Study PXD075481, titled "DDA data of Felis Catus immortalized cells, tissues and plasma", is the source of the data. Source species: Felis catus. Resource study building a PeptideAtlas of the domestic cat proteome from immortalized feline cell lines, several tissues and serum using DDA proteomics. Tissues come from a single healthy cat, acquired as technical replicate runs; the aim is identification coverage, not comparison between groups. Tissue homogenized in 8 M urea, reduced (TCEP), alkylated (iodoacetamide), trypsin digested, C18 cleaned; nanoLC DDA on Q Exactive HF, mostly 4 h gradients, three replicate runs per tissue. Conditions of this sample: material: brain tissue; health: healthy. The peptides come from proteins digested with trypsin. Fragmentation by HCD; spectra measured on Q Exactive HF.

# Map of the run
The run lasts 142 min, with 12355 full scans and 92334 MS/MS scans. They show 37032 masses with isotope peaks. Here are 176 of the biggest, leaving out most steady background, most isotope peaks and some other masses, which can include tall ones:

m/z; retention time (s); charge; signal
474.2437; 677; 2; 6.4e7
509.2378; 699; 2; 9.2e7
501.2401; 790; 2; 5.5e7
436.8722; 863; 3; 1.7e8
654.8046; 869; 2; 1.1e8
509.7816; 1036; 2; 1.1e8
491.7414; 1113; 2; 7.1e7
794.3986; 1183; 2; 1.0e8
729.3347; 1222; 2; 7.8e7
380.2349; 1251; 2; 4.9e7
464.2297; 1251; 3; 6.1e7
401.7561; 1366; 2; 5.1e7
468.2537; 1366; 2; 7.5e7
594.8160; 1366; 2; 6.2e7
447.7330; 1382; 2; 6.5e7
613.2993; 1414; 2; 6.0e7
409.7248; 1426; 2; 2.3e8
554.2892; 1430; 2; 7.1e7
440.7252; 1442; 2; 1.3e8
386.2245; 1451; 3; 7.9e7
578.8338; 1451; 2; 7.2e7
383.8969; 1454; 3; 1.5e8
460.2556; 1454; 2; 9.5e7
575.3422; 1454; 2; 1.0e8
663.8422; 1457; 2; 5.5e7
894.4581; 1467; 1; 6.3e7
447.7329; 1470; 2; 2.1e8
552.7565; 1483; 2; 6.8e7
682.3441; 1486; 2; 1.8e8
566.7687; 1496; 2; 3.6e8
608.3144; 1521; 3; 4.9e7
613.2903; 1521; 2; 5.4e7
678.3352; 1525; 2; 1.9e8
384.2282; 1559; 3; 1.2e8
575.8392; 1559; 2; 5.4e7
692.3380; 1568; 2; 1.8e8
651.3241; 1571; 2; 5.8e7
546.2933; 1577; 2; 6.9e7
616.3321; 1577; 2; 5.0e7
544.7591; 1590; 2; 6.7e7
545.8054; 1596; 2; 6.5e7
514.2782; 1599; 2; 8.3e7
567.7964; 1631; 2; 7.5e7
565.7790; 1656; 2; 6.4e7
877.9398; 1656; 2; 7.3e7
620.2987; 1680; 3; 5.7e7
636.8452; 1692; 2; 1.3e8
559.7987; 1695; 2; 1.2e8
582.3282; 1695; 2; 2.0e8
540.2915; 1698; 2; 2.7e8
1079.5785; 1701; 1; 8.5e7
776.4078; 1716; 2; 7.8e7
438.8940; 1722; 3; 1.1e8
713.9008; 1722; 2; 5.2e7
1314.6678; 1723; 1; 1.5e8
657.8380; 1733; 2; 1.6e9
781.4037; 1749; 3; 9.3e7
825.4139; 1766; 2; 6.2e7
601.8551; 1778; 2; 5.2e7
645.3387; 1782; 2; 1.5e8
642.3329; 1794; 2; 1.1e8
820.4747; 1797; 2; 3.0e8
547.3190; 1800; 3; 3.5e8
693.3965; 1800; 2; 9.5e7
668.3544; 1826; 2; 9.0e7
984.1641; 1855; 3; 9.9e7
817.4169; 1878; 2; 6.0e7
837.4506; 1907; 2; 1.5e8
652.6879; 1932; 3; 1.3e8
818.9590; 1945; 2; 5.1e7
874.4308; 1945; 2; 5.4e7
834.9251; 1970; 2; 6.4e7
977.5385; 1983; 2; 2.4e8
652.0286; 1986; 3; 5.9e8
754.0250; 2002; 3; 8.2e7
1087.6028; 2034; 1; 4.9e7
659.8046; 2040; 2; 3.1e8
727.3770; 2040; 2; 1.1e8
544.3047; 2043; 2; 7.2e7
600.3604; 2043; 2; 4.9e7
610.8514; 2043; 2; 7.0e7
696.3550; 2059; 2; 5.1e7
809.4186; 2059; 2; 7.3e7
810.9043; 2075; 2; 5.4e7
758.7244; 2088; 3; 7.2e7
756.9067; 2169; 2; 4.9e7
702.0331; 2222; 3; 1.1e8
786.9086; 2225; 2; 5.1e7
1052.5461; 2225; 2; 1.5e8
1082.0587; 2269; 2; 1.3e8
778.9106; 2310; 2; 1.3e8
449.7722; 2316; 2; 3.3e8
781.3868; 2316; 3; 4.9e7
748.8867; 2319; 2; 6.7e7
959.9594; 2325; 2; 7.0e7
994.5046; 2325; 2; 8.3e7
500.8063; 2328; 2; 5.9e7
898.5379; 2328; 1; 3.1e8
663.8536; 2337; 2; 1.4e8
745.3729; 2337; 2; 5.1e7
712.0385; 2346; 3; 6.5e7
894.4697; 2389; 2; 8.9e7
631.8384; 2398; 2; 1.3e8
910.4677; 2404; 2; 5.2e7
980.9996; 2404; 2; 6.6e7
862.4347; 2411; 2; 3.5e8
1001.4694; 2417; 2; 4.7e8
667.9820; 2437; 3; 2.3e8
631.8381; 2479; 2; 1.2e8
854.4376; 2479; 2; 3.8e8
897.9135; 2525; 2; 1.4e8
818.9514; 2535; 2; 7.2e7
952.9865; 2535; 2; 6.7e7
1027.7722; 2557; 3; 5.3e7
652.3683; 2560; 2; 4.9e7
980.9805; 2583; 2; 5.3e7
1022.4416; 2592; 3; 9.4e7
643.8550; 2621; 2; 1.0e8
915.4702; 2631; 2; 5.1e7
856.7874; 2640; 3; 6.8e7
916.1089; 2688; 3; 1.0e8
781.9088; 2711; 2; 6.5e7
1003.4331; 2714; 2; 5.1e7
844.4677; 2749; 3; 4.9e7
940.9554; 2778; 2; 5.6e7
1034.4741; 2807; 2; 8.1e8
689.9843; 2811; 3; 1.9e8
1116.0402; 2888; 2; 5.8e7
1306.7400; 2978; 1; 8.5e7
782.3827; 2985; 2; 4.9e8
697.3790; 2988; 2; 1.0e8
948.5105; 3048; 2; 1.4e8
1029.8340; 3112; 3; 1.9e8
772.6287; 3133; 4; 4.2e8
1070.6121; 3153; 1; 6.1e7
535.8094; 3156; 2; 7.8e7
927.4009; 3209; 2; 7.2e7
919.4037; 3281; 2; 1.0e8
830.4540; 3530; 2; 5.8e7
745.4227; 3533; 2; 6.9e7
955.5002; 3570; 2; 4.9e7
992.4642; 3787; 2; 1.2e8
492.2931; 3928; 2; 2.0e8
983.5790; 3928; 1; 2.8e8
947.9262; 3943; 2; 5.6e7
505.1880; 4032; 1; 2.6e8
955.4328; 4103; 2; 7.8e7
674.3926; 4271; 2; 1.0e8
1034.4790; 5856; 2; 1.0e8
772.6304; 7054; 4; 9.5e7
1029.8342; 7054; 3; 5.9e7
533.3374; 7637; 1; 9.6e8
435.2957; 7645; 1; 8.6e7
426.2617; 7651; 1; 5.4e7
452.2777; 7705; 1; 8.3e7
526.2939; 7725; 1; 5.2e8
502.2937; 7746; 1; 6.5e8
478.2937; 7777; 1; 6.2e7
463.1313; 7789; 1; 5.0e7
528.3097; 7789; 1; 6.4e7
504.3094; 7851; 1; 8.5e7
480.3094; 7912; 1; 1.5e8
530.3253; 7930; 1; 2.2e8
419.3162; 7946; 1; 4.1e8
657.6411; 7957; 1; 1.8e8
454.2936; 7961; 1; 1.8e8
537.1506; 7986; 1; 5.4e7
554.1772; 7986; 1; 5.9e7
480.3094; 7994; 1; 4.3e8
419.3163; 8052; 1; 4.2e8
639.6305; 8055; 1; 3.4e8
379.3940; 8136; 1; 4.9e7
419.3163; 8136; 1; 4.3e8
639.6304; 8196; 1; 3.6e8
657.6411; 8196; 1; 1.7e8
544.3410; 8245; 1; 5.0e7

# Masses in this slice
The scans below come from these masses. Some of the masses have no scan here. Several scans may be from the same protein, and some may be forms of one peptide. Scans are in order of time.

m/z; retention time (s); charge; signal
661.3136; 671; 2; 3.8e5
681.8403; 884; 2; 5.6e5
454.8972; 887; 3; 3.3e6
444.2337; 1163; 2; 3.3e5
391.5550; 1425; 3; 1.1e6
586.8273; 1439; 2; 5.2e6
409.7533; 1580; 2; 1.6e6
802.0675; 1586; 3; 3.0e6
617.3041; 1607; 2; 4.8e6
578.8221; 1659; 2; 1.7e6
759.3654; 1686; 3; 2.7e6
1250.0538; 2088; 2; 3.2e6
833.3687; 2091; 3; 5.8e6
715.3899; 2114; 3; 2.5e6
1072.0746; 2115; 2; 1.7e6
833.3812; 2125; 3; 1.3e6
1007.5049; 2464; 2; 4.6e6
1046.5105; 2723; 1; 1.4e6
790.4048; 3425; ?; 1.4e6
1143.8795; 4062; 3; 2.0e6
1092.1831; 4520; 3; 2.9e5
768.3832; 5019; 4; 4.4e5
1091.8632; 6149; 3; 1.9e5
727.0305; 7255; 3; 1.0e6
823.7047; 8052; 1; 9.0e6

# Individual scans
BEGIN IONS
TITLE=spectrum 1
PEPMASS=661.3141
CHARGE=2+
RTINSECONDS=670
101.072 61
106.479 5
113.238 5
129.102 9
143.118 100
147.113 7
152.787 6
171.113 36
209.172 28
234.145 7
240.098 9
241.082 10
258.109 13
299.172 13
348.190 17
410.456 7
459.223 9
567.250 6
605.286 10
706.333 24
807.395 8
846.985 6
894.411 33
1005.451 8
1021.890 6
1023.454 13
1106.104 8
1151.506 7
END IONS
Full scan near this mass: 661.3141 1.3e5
Matched peaks: 147.113 = y1, 234.145 = y2, 348.190 = y3, 605.286 = y5, 706.333 = y6, 807.395 = y7, 894.411 = y8, 1023.454 = y9, 1151.506 = y10, 171.113 = b2, 299.172 = b3, 129.102 = y1-H2O, 459.223 = y4-NH3, 1005.451 = y9-H2O, 567.250 = y10-H2O++, 143.118 = a2, 240.098 = int(QE-H2O), 258.109 = int(QE), 101.072 = imm Q
Assignment: GIQESTTEQNSK - 99%

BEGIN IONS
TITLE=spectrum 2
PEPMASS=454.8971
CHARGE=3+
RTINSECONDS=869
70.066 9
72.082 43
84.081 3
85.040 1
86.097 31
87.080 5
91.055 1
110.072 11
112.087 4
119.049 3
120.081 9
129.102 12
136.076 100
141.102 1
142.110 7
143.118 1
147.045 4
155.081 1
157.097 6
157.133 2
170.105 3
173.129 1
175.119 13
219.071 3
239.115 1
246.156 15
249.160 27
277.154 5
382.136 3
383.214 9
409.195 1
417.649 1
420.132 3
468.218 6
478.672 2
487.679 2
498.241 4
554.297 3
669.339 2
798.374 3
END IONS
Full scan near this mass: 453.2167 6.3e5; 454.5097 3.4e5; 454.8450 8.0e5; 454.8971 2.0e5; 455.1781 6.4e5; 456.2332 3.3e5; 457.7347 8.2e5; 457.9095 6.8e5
Matched peaks: 554.297 = y4, 669.339 = y5, 798.374 = y6, 468.218 = y7++, 157.097 = b2, 129.102 = a2, 382.136 = int(HED), 72.082 = imm V, 86.097 = imm L/I, 110.072 = imm H, 112.087 = imm R-NH3
Assignment: VGVATHEDIHRE - 90%

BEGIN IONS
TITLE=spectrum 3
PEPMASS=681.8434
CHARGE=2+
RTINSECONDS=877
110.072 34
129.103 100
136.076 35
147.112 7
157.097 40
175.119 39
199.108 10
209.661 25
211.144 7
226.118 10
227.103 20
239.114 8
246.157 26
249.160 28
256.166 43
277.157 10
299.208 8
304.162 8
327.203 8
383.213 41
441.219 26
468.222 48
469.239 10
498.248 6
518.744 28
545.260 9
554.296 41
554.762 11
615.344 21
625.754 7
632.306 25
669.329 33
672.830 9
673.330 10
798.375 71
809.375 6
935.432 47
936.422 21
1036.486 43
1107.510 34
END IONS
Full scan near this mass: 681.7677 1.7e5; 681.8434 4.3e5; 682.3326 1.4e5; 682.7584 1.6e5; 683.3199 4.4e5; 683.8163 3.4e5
The same neutral mass as scan 2, in a different charge state and at about the same time. The peaks in common include scan 2's b2, y4, y5, y6 and y7++.
Matched peaks: 304.162 = y2, 441.219 = y3, 554.296 = y4, 669.329 = y5, 798.375 = y6, 935.432 = y7, 468.222 = y7++, 1036.486 = y8, 518.744 = y8++, 1107.510 = y9, 632.306 = y11++, 157.097 = b2, 256.166 = b3, 327.203 = b4, 809.375 = b8, 545.260 = y9-H2O++, 129.103 = a2, 299.208 = a4, 672.830 = parent-H2O++, 673.330 = parent-NH3++, 239.114 = int(TH), 110.072 = imm H
Assignment: VGVATHEDIHRE - 99%

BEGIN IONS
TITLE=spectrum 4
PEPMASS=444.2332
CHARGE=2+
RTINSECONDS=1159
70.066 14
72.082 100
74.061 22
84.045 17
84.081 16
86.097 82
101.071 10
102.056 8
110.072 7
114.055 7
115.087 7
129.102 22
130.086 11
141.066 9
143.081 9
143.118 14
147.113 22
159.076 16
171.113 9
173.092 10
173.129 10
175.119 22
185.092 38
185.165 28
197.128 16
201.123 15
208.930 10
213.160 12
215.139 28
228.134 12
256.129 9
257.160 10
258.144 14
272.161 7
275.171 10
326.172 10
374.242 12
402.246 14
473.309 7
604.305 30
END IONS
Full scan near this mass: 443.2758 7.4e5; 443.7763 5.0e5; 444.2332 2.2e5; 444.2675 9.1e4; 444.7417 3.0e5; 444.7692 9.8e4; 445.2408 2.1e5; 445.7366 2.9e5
Matched peaks: 175.119 = y1, 402.246 = y3, 604.305 = y5, 114.055 = b1, 185.092 = b2, 258.144 = int(AVS), 72.082 = imm V, 84.045 = imm Q-NH3, 101.071 = imm Q
Assignment: [Acetyl]-AAVSDVQR - 99%

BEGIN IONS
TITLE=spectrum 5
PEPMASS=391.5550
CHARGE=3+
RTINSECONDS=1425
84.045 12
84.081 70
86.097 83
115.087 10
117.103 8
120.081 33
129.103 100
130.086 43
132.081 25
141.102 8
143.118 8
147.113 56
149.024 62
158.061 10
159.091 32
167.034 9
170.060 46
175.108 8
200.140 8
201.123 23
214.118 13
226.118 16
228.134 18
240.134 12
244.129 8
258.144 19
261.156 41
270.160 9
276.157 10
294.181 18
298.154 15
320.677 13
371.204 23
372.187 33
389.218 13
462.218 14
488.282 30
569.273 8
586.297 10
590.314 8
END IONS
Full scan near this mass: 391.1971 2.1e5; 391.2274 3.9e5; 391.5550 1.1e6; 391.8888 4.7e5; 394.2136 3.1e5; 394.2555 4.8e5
Matched peaks: 147.113 = y1, 261.156 = y2, 389.218 = y3, 488.282 = y4, 294.181 = y5++, 586.297 = b5, 129.103 = y1-H2O, 130.086 = y1-NH3, 244.129 = y2-NH3, 372.187 = y3-NH3, 371.204 = y7-H2O++, 298.154 = b2-NH3, 569.273 = b5-NH3, 84.045 = imm Q-NH3, 84.081 = imm K-NH3, 159.091 = imm W
Assignment: WKVDGVVQNK - 99%

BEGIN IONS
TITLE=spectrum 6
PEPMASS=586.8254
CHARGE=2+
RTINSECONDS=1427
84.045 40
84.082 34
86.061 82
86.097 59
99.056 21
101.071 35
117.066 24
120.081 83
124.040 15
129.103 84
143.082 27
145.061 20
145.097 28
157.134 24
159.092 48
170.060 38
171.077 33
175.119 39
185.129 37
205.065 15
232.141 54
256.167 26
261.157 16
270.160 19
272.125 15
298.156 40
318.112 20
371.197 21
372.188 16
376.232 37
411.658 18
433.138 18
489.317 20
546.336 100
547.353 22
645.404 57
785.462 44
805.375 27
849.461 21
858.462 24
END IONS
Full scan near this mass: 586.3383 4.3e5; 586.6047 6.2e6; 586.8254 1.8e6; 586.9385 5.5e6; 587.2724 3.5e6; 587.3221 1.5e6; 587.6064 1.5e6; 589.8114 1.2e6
Matched peaks: 261.157 = y2, 858.462 = y8, 129.103 = y1-H2O, 372.188 = y3-NH3, 371.197 = y7-H2O++, 298.156 = b2-NH3, 84.045 = imm Q-NH3, 84.082 = imm K-NH3, 101.071 = imm Q, 159.092 = imm W
Assignment: WKVDGVVQNK - 60%

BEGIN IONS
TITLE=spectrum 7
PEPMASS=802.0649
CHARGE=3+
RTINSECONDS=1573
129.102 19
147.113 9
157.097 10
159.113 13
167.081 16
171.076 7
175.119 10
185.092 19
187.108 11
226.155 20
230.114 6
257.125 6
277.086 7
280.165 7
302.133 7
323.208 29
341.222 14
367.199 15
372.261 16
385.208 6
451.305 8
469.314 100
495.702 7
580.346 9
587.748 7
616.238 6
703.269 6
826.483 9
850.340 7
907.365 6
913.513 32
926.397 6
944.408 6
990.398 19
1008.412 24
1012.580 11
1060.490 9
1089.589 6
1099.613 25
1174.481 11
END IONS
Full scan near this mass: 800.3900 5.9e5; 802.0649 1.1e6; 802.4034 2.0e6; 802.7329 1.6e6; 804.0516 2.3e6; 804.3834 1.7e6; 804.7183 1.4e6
Matched peaks: 147.113 = y1, 372.261 = y3, 469.314 = y4, 826.483 = y7, 913.513 = y8, 1012.580 = y9, 1099.613 = y10, 277.086 = b2, 616.238 = b5, 703.269 = b6, 850.340 = b7, 907.365 = b8, 1008.412 = b9, 129.102 = y1-H2O, 451.305 = y4-H2O, 580.346 = y5-NH3, 944.408 = b9-CH4SO, 990.398 = b9-H2O, 495.702 = b9-H2O++, 1174.481 = b11-H2O, 587.748 = b11-H2O++, 157.097 = int(PS-CO), 159.113 = int(SV-CO), 167.081 = int(PS-H2O), 185.092 = int(PS), 187.108 = int(SV), 226.155 = int(PK), 230.114 = int(TQ), 257.125 = int(QQ), 323.208 = int(PPK), 385.208 = int(PSIS)
Assignment: M[Oxidation]ETTHSFGTPSISVSTQQPPKK - 99%

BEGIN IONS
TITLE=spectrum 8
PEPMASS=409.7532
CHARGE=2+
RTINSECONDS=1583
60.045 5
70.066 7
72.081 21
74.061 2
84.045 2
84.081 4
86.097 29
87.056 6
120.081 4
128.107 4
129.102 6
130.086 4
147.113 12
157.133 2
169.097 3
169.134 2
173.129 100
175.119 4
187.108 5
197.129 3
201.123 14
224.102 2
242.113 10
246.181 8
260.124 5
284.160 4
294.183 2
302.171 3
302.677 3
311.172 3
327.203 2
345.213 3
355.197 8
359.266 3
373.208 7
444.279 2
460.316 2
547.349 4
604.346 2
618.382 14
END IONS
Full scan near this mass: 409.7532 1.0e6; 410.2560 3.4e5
Matched peaks: 147.113 = y1, 246.181 = y2, 359.266 = y3, 460.316 = y4, 547.349 = y5, 618.382 = y6, 201.123 = b2, 129.102 = y1-H2O, 130.086 = y1-NH3, 60.045 = a1, 173.129 = a2, 242.113 = int(AST-H2O), 260.124 = int(AST), 284.160 = int(STL-H2O), 302.171 = int(STL), 373.208 = int(LAST), 72.081 = imm V, 74.061 = imm T, 84.081 = imm K-NH3, 86.097 = imm L/I
Assignment: SLASTLVK - 99%

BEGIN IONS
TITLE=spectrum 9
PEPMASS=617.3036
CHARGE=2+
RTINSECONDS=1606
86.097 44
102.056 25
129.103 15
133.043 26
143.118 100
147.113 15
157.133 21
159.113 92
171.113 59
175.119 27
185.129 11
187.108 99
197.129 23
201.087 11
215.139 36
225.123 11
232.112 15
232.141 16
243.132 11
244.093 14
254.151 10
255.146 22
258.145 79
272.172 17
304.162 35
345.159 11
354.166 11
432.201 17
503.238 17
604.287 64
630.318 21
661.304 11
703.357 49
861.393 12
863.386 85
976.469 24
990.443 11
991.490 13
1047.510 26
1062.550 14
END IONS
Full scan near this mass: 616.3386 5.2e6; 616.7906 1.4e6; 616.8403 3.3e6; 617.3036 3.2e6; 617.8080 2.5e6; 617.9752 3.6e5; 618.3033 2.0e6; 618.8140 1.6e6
Matched peaks: 175.119 = y1, 272.172 = y2, 432.201 = y3, 503.238 = y4, 604.287 = y5, 703.357 = y6, 863.386 = y7, 976.469 = y8, 1047.510 = y9, 187.108 = b2, 258.145 = b3, 255.146 = y2-NH3, 159.113 = a2, 143.118 = int(VA-CO), 157.133 = int(AL-CO), 171.113 = int(VA), 185.129 = int(AL), 345.159 = int(ALC[Carbamidomethyl]), 86.097 = imm L/I, 133.043 = imm C(cam)
Assignment: SVALC[Carbamidomethyl]VTAC[Carbamidomethyl]PR - 99%

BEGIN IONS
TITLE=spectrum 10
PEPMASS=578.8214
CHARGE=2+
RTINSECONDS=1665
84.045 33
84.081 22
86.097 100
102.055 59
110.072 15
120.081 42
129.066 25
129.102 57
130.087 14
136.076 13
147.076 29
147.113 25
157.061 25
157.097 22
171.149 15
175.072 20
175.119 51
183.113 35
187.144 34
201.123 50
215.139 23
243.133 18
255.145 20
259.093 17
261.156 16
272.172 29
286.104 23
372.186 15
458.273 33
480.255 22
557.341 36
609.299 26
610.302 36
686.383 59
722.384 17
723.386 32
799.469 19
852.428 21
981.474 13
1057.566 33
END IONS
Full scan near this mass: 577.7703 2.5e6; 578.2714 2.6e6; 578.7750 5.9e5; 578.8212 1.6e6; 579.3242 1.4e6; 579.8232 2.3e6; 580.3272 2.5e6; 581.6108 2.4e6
Matched peaks: 175.119 = y1, 272.172 = y2, 458.273 = y4, 557.341 = y5, 686.383 = y6, 799.469 = y7, 1057.566 = y11, 157.097 = b2, 255.145 = y2-NH3, 129.102 = a2, 84.045 = imm E-H2O, 86.097 = imm L/I, 102.055 = imm E
Assignment: VGGGSIEVSVPR - 99%

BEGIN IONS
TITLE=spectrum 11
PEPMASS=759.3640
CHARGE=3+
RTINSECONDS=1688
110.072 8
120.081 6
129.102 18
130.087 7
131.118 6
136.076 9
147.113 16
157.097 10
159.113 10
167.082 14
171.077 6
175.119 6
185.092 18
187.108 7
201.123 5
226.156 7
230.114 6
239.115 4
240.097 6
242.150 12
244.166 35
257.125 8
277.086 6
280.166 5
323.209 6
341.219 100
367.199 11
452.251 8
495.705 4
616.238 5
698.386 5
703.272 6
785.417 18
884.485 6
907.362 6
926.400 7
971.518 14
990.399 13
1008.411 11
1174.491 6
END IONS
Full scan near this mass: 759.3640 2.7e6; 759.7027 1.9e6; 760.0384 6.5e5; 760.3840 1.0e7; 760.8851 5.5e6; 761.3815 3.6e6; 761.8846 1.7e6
Against scan 7, the neutral mass is about 128.10 Da lighter. Recurring here: that scan's b2, b5, b6, b8, b9 and y1. Shifted by that mass: that scan's y3 to 244.166 (y2 here), y4 to 341.219 (y3 here), y7 to 698.386 (y6 here), y8 to 785.417 (y7 here), y9 to 884.485 (y8 here).
Matched peaks: 147.113 = y1, 244.166 = y2, 341.219 = y3, 698.386 = y6, 785.417 = y7, 884.485 = y8, 971.518 = y9, 277.086 = b2, 616.238 = b5, 703.272 = b6, 907.362 = b8, 1008.411 = b9, 129.102 = y1-H2O, 130.087 = y1-NH3, 226.156 = y2-H2O, 323.209 = y3-H2O, 452.251 = y4-NH3, 990.399 = b9-H2O, 495.705 = b9-H2O++, 1174.491 = b11-H2O, 157.097 = int(PS-CO), 159.113 = int(SV-CO), 167.082 = int(PS-H2O), 185.092 = int(PS), 187.108 = int(SV), 201.123 = int(SI), 230.114 = int(TQ), 239.115 = int(TH), 257.125 = int(QQ), 110.072 = imm H, 120.081 = imm F
Assignment: M[Oxidation]ETTHSFGTPSISVSTQQPPK - 99%

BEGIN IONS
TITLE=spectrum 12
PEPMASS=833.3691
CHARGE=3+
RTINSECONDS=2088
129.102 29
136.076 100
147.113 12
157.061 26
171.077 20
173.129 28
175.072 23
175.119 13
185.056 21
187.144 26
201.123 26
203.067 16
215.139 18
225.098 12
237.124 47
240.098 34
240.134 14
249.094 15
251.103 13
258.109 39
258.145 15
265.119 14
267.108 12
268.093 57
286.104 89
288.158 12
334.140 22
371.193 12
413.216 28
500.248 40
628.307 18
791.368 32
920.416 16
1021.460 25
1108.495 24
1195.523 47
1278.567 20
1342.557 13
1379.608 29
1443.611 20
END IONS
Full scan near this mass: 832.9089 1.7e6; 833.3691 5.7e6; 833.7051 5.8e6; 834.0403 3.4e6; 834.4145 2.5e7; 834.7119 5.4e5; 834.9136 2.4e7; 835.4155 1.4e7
Matched peaks: 147.113 = y1, 413.216 = y3, 500.248 = y4, 628.307 = y5, 791.368 = y6, 920.416 = y7, 1021.460 = y8, 1108.495 = y9, 1195.523 = y10, 1342.557 = y11, 1443.611 = y12, 203.067 = b2, 129.102 = y1-H2O, 258.145 = y2-H2O, 1278.567 = y11-CH4SO, 1379.608 = y12-CH4SO, 185.056 = b2-H2O, 286.104 = b3-H2O, 175.072 = a2, 173.129 = int(SL-CO), 187.144 = int(TL-CO), 201.123 = int(SL), 215.139 = int(TL), 225.098 = int(SH), 237.124 = int(TY-CO), 251.103 = int(YS), 265.119 = int(TY), 267.108 = int(HE), 288.158 = int(SLS), 136.076 = imm Y
Assignment: DSTYSLSSTLTM[Oxidation]SSTEYQSHEK - 99%

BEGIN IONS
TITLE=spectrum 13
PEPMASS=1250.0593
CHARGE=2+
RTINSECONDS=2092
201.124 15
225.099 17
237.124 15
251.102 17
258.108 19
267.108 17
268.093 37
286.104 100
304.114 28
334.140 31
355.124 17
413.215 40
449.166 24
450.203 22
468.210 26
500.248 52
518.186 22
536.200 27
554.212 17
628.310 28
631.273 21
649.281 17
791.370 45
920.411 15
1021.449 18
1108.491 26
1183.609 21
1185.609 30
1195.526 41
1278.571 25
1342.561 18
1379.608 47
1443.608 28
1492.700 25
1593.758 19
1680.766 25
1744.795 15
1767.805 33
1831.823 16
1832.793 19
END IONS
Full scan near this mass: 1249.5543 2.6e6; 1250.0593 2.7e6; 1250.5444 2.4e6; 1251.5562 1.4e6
Matched peaks: 413.215 = y3, 500.248 = y4, 628.310 = y5, 791.370 = y6, 920.411 = y7, 1021.449 = y8, 1108.491 = y9, 1195.526 = y10, 1342.561 = y11, 1443.608 = y12, 1744.795 = y15, 1831.823 = y16, 304.114 = b3, 554.212 = b5, 1278.571 = y11-CH4SO, 1379.608 = y12-CH4SO, 1492.700 = y13-CH4SO, 1680.766 = y15-CH4SO, 1767.805 = y16-CH4SO, 286.104 = b3-H2O, 449.166 = b4-H2O, 536.200 = b5-H2O, 649.281 = b6-H2O, 201.124 = int(SL), 225.099 = int(SH), 251.102 = int(YS), 267.108 = int(HE)
Assignment: DSTYSLSSTLTM[Oxidation]SSTEYQSHEK picked at isotope +1 - 99%

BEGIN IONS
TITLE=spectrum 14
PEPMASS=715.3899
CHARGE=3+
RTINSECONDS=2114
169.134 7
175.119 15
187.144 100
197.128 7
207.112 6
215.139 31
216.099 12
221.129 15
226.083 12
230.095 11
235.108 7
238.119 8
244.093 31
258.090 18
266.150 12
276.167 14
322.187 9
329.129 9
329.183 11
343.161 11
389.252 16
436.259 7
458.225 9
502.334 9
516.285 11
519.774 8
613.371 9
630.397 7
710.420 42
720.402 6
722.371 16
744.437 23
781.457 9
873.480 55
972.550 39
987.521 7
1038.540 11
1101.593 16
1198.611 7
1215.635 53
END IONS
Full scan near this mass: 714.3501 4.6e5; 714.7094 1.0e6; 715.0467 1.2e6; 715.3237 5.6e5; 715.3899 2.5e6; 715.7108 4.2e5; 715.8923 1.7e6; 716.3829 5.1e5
Matched peaks: 613.371 = y5, 710.420 = y6, 781.457 = y7, 1038.540 = y9, 519.774 = y9++, 722.371 = b6, 987.521 = b9-H2O
Assignment: KTYITDPVSVPC[Carbamidomethyl]APPLQQK picked at isotope +2 - 90%

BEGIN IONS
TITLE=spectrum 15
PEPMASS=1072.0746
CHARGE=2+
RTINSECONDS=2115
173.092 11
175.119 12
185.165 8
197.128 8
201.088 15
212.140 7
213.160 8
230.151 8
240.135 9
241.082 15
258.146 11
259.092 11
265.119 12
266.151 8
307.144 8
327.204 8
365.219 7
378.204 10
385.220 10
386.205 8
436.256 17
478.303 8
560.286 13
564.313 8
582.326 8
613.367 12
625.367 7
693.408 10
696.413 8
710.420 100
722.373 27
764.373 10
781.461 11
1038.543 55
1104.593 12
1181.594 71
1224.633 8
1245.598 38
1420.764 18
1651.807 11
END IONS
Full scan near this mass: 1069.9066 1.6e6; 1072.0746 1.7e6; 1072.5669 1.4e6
Matched peaks: 613.367 = y5, 710.420 = y6, 781.461 = y7, 1038.543 = y9, 1224.633 = y11, 1420.764 = y13, 230.151 = b2, 722.373 = b6, 1104.593 = b10, 258.146 = y2-NH3, 385.220 = y3-H2O, 386.205 = y3-NH3, 212.140 = b2-H2O, 365.219 = a3, 197.128 = int(PV), 265.119 = int(TY), 266.151 = int(APP), 378.204 = int(TYI), 436.256 = int(PPLQ), 564.313 = int(PPLQQ)
Assignment: KTYITDPVSVPC[Carbamidomethyl]APPLQQK picked at isotope +1 - 90%

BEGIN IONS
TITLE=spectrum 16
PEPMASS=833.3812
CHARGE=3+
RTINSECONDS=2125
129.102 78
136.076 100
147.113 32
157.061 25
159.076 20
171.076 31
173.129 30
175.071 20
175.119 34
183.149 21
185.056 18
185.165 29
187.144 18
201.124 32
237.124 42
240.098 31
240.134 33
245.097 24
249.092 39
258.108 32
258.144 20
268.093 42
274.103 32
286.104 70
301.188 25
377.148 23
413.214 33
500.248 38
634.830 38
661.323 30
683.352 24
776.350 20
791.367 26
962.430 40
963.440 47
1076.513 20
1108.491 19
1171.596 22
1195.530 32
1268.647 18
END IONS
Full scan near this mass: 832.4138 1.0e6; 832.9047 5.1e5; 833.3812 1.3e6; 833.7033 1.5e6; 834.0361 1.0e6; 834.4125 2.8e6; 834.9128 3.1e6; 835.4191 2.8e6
Same precursor as scan 12. The peaks in common include that scan's y1, y3, y4, y6, y9 and y10.
Matched peaks: 147.113 = y1, 413.214 = y3, 500.248 = y4, 791.367 = y6, 1108.491 = y9, 1195.530 = y10, 129.102 = y1-H2O, 258.144 = y2-H2O, 185.056 = b2-H2O, 286.104 = b3-H2O, 175.071 = a2, 136.076 = imm Y
Assignment: DSTYSLSSTLTM[Oxidation]SSTEYQSHEK - 90%

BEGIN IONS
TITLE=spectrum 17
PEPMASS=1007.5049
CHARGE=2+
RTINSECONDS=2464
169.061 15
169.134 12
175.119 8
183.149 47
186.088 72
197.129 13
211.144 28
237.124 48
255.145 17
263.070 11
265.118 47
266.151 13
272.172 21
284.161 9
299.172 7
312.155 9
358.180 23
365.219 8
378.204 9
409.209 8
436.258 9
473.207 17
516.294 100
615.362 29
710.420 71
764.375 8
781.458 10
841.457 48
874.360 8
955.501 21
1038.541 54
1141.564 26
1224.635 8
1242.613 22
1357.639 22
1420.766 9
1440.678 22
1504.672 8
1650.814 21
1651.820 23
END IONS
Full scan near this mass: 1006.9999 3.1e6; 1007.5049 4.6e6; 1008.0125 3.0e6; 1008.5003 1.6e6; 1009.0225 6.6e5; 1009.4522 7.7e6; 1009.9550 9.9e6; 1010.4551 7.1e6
Matched peaks: 710.420 = y6, 781.458 = y7, 1038.541 = y9, 1224.635 = y11, 1420.766 = y13, 265.118 = b2, 378.204 = b3, 237.124 = a2, 266.151 = int(APP), 284.161 = int(PVS), 312.155 = int(DPV), 436.258 = int(PPLQ)
Assignment: TYITDPVSVPC[Carbamidomethyl]APPLQQK - 90%

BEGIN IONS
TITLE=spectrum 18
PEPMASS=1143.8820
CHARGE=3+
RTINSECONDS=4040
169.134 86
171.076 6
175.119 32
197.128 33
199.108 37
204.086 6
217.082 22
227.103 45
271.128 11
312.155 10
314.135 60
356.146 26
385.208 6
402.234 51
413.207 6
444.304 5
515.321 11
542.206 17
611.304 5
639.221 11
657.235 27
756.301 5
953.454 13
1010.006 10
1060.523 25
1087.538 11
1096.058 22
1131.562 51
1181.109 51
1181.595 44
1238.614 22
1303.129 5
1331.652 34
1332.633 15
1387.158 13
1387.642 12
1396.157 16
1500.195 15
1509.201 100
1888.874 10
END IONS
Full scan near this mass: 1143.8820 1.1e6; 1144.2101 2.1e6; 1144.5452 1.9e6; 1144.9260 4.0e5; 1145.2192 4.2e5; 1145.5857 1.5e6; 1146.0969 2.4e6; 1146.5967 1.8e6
Matched peaks: 175.119 = y1, 444.304 = y3, 1087.538 = y8, 953.454 = y16++, 1010.006 = y17++, 1060.523 = y18++, 1096.058 = y19++, 1131.562 = y20++, 1181.109 = y21++, 1238.614 = y22++, 1303.129 = y23++, 1331.652 = y24++, 1396.157 = y25++, 1509.201 = y27++, 217.082 = b2, 314.135 = b3, 413.207 = b4, 1888.874 = y16-NH3, 1387.158 = y25-H2O++, 1387.642 = y25-NH3++, 1500.195 = y27-H2O++, 385.208 = a4, 169.134 = int(PV-CO), 197.128 = int(PV), 199.108 = int(PE-CO), 227.103 = int(PE), 312.155 = int(DPV), 356.146 = int(PEE), 542.206 = int(PEEGE), 657.235 = int(PEEGED)
Assignment: TDPVPEEGEDVAATISATETLSEEEQQELRR - 99%

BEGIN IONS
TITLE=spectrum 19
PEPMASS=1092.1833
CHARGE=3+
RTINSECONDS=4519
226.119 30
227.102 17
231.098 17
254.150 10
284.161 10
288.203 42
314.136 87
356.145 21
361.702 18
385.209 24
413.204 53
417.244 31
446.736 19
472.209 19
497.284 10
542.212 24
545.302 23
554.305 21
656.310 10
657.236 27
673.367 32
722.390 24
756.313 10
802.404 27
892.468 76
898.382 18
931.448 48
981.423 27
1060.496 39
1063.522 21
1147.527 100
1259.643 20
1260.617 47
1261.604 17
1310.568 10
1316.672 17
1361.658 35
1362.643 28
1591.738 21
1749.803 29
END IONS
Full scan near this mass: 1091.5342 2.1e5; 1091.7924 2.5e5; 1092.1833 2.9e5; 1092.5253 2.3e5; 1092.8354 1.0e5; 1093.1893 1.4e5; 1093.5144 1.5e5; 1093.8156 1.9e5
Matched peaks: 288.203 = y2, 417.244 = y3, 545.302 = y4, 673.367 = y5, 802.404 = y6, 931.448 = y7, 1060.496 = y8, 1147.527 = y9, 1260.617 = y10, 1361.658 = y11, 1591.738 = y13, 1749.803 = y15, 314.136 = b3, 413.204 = b4, 1310.568 = b13, 385.209 = a4, 227.102 = int(PE), 231.098 = int(TE), 356.145 = int(PEE), 542.212 = int(PEEGE), 657.236 = int(PEEGED)
Assignment: TDPVPEEGEDVAATISATETLSEEEQQELR picked at isotope +1 - 99%

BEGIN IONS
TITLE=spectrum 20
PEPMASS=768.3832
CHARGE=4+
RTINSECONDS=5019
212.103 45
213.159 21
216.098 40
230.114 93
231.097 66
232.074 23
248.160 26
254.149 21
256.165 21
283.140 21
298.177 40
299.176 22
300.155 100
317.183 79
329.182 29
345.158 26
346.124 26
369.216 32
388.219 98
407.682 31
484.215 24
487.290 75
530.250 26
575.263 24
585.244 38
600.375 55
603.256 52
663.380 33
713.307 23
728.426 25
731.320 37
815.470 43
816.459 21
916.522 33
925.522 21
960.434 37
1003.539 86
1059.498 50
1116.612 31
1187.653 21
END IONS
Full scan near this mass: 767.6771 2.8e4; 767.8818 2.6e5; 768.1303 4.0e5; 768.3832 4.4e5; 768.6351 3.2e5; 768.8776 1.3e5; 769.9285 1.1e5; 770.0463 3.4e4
Matched peaks: no ion series assigned
Assignment: no reliable match

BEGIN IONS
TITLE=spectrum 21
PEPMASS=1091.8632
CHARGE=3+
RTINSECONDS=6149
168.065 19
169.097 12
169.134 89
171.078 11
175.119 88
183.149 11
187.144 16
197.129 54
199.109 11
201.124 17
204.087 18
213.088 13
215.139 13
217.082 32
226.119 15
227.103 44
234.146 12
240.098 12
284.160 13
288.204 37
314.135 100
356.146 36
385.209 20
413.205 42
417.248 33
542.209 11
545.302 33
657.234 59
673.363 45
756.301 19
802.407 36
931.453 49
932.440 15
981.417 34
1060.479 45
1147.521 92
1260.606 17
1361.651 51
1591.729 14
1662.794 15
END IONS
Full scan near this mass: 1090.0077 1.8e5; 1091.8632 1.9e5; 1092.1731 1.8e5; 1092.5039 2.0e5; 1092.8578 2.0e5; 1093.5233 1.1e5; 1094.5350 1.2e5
Compared with scan 18, the neutral mass is about 156.06 Da lighter. Shared peaks include that scan's b2, b3, b4 and y1.
Matched peaks: 175.119 = y1, 288.204 = y2, 417.248 = y3, 545.302 = y4, 673.363 = y5, 802.407 = y6, 931.453 = y7, 1060.479 = y8, 1147.521 = y9, 1260.606 = y10, 1361.651 = y11, 1591.729 = y13, 1662.794 = y14, 217.082 = b2, 314.135 = b3, 413.205 = b4, 385.209 = a4, 169.134 = int(PV-CO), 187.144 = int(TI-CO), 197.129 = int(PV), 199.109 = int(PE-CO), 201.124 = int(IS), 213.088 = int(DP), 215.139 = int(TI), 227.103 = int(PE), 356.146 = int(PEE), 542.209 = int(PEEGE), 657.234 = int(PEEGED)
Assignment: TDPVPEEGEDVAATISATETLSEEEQQELR - 99%

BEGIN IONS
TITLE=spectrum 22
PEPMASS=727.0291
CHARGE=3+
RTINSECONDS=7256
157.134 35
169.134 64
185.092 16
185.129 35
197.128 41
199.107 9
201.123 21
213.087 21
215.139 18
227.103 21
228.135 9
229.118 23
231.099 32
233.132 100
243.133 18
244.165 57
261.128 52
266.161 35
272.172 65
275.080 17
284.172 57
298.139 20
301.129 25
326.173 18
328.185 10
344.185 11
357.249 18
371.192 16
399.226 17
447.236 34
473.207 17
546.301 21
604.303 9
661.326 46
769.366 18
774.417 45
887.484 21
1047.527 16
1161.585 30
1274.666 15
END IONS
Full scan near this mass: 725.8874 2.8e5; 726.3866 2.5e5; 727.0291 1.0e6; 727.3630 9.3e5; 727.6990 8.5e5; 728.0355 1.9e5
Matched peaks: 284.172 = y2, 447.236 = y3, 546.301 = y4, 661.326 = y5, 774.417 = y6, 887.484 = y7, 1047.527 = y8, 1161.585 = y9, 1274.666 = y10, 261.128 = b2, 604.303 = b5, 266.161 = y2-H2O, 197.128 = b2-CH4SO, 473.207 = b4-H2O, 233.132 = a2, 157.134 = int(AI-CO), 185.129 = int(AI), 201.123 = int(ID-CO), 213.087 = int(TE-H2O), 215.139 = int(LT), 228.135 = int(IN), 229.118 = int(ID), 231.099 = int(TE), 243.133 = int(EL), 275.080 = int(NC[Carbamidomethyl]), 301.129 = int(YH), 326.173 = int(LTE-H2O), 328.185 = int(IDV), 344.185 = int(LTE)
Assignment: M[Oxidation]LTELETAINC[Carbamidomethyl]LIDVYHK - 99%

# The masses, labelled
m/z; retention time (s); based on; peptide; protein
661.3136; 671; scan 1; GIQESTTEQNSK; Ig kappa chain (A0A291NH26)
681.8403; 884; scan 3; VGVATHEDIHRE; S100A8
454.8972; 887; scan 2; VGVATHEDIHRE; S100A8
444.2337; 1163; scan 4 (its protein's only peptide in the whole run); [Acetyl]-AAVSDVQR; DCTN3 (rests on one peptide)
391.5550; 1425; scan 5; WKVDGVVQNK; Ig kappa chain (A0A291NH26)
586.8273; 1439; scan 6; WKVDGVVQNK (uncertain); Ig kappa chain (A0A291NH26), if the peptide is right
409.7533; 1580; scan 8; SLASTLVK; Ig kappa chain (A0A291NH26)
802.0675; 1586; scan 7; M[Oxidation]ETTHSFGTPSISVSTQQPPKK; LPP
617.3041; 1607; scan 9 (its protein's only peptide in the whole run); SVALC[Carbamidomethyl]VTAC[Carbamidomethyl]PR; SLC44A1 (rests on one peptide)
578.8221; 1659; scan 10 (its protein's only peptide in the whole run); VGGGSIEVSVPR; FUBP3 (rests on one peptide)
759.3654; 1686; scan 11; M[Oxidation]ETTHSFGTPSISVSTQQPPK; LPP
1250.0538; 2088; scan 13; DSTYSLSSTLTM[Oxidation]SSTEYQSHEK picked at isotope +1; Ig kappa chain (A0A291NH26)
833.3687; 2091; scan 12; DSTYSLSSTLTM[Oxidation]SSTEYQSHEK; Ig kappa chain (A0A291NH26)
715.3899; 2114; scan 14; KTYITDPVSVPC[Carbamidomethyl]APPLQQK picked at isotope +2; LPP
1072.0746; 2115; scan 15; KTYITDPVSVPC[Carbamidomethyl]APPLQQK picked at isotope +1; LPP
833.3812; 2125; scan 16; DSTYSLSSTLTM[Oxidation]SSTEYQSHEK; Ig kappa chain (A0A291NH26)
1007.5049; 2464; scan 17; TYITDPVSVPC[Carbamidomethyl]APPLQQK; LPP
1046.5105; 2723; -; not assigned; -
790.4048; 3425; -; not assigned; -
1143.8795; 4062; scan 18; TDPVPEEGEDVAATISATETLSEEEQQELRR; TPD52
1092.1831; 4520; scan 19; TDPVPEEGEDVAATISATETLSEEEQQELR picked at isotope +1; TPD52
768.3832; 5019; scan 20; not assigned; -
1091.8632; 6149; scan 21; TDPVPEEGEDVAATISATETLSEEEQQELR; TPD52
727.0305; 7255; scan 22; M[Oxidation]LTELETAINC[Carbamidomethyl]LIDVYHK; S100A8
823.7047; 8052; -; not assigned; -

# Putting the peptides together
- Scans 1, 5, 8, 12, 13 and 16: 4 peptides of Ig kappa chain (A0A291NH26). These scans cover residues 174-217 and 226-233 of its 243 residues. Scan 6 may belong here too.
- Scans 2, 3 and 22: 2 peptides of Protein S100 (S100A8, A0ABI7WQM1). These scans cover residues 36-53 and 113-124 of its 124 residues.
- Scans 7, 11, 14, 15 and 17: 4 peptides of LIM zinc-binding domain-containing protein (LPP, A0ABI8AAJ6). These scans cover residues 46-67 and 378-396 of its 637 residues.
- Scans 18, 19 and 21: 2 peptides of Tumor protein D52 (TPD52, A0ABI7W8N9). These scans cover residues 143-173 of its 338 residues.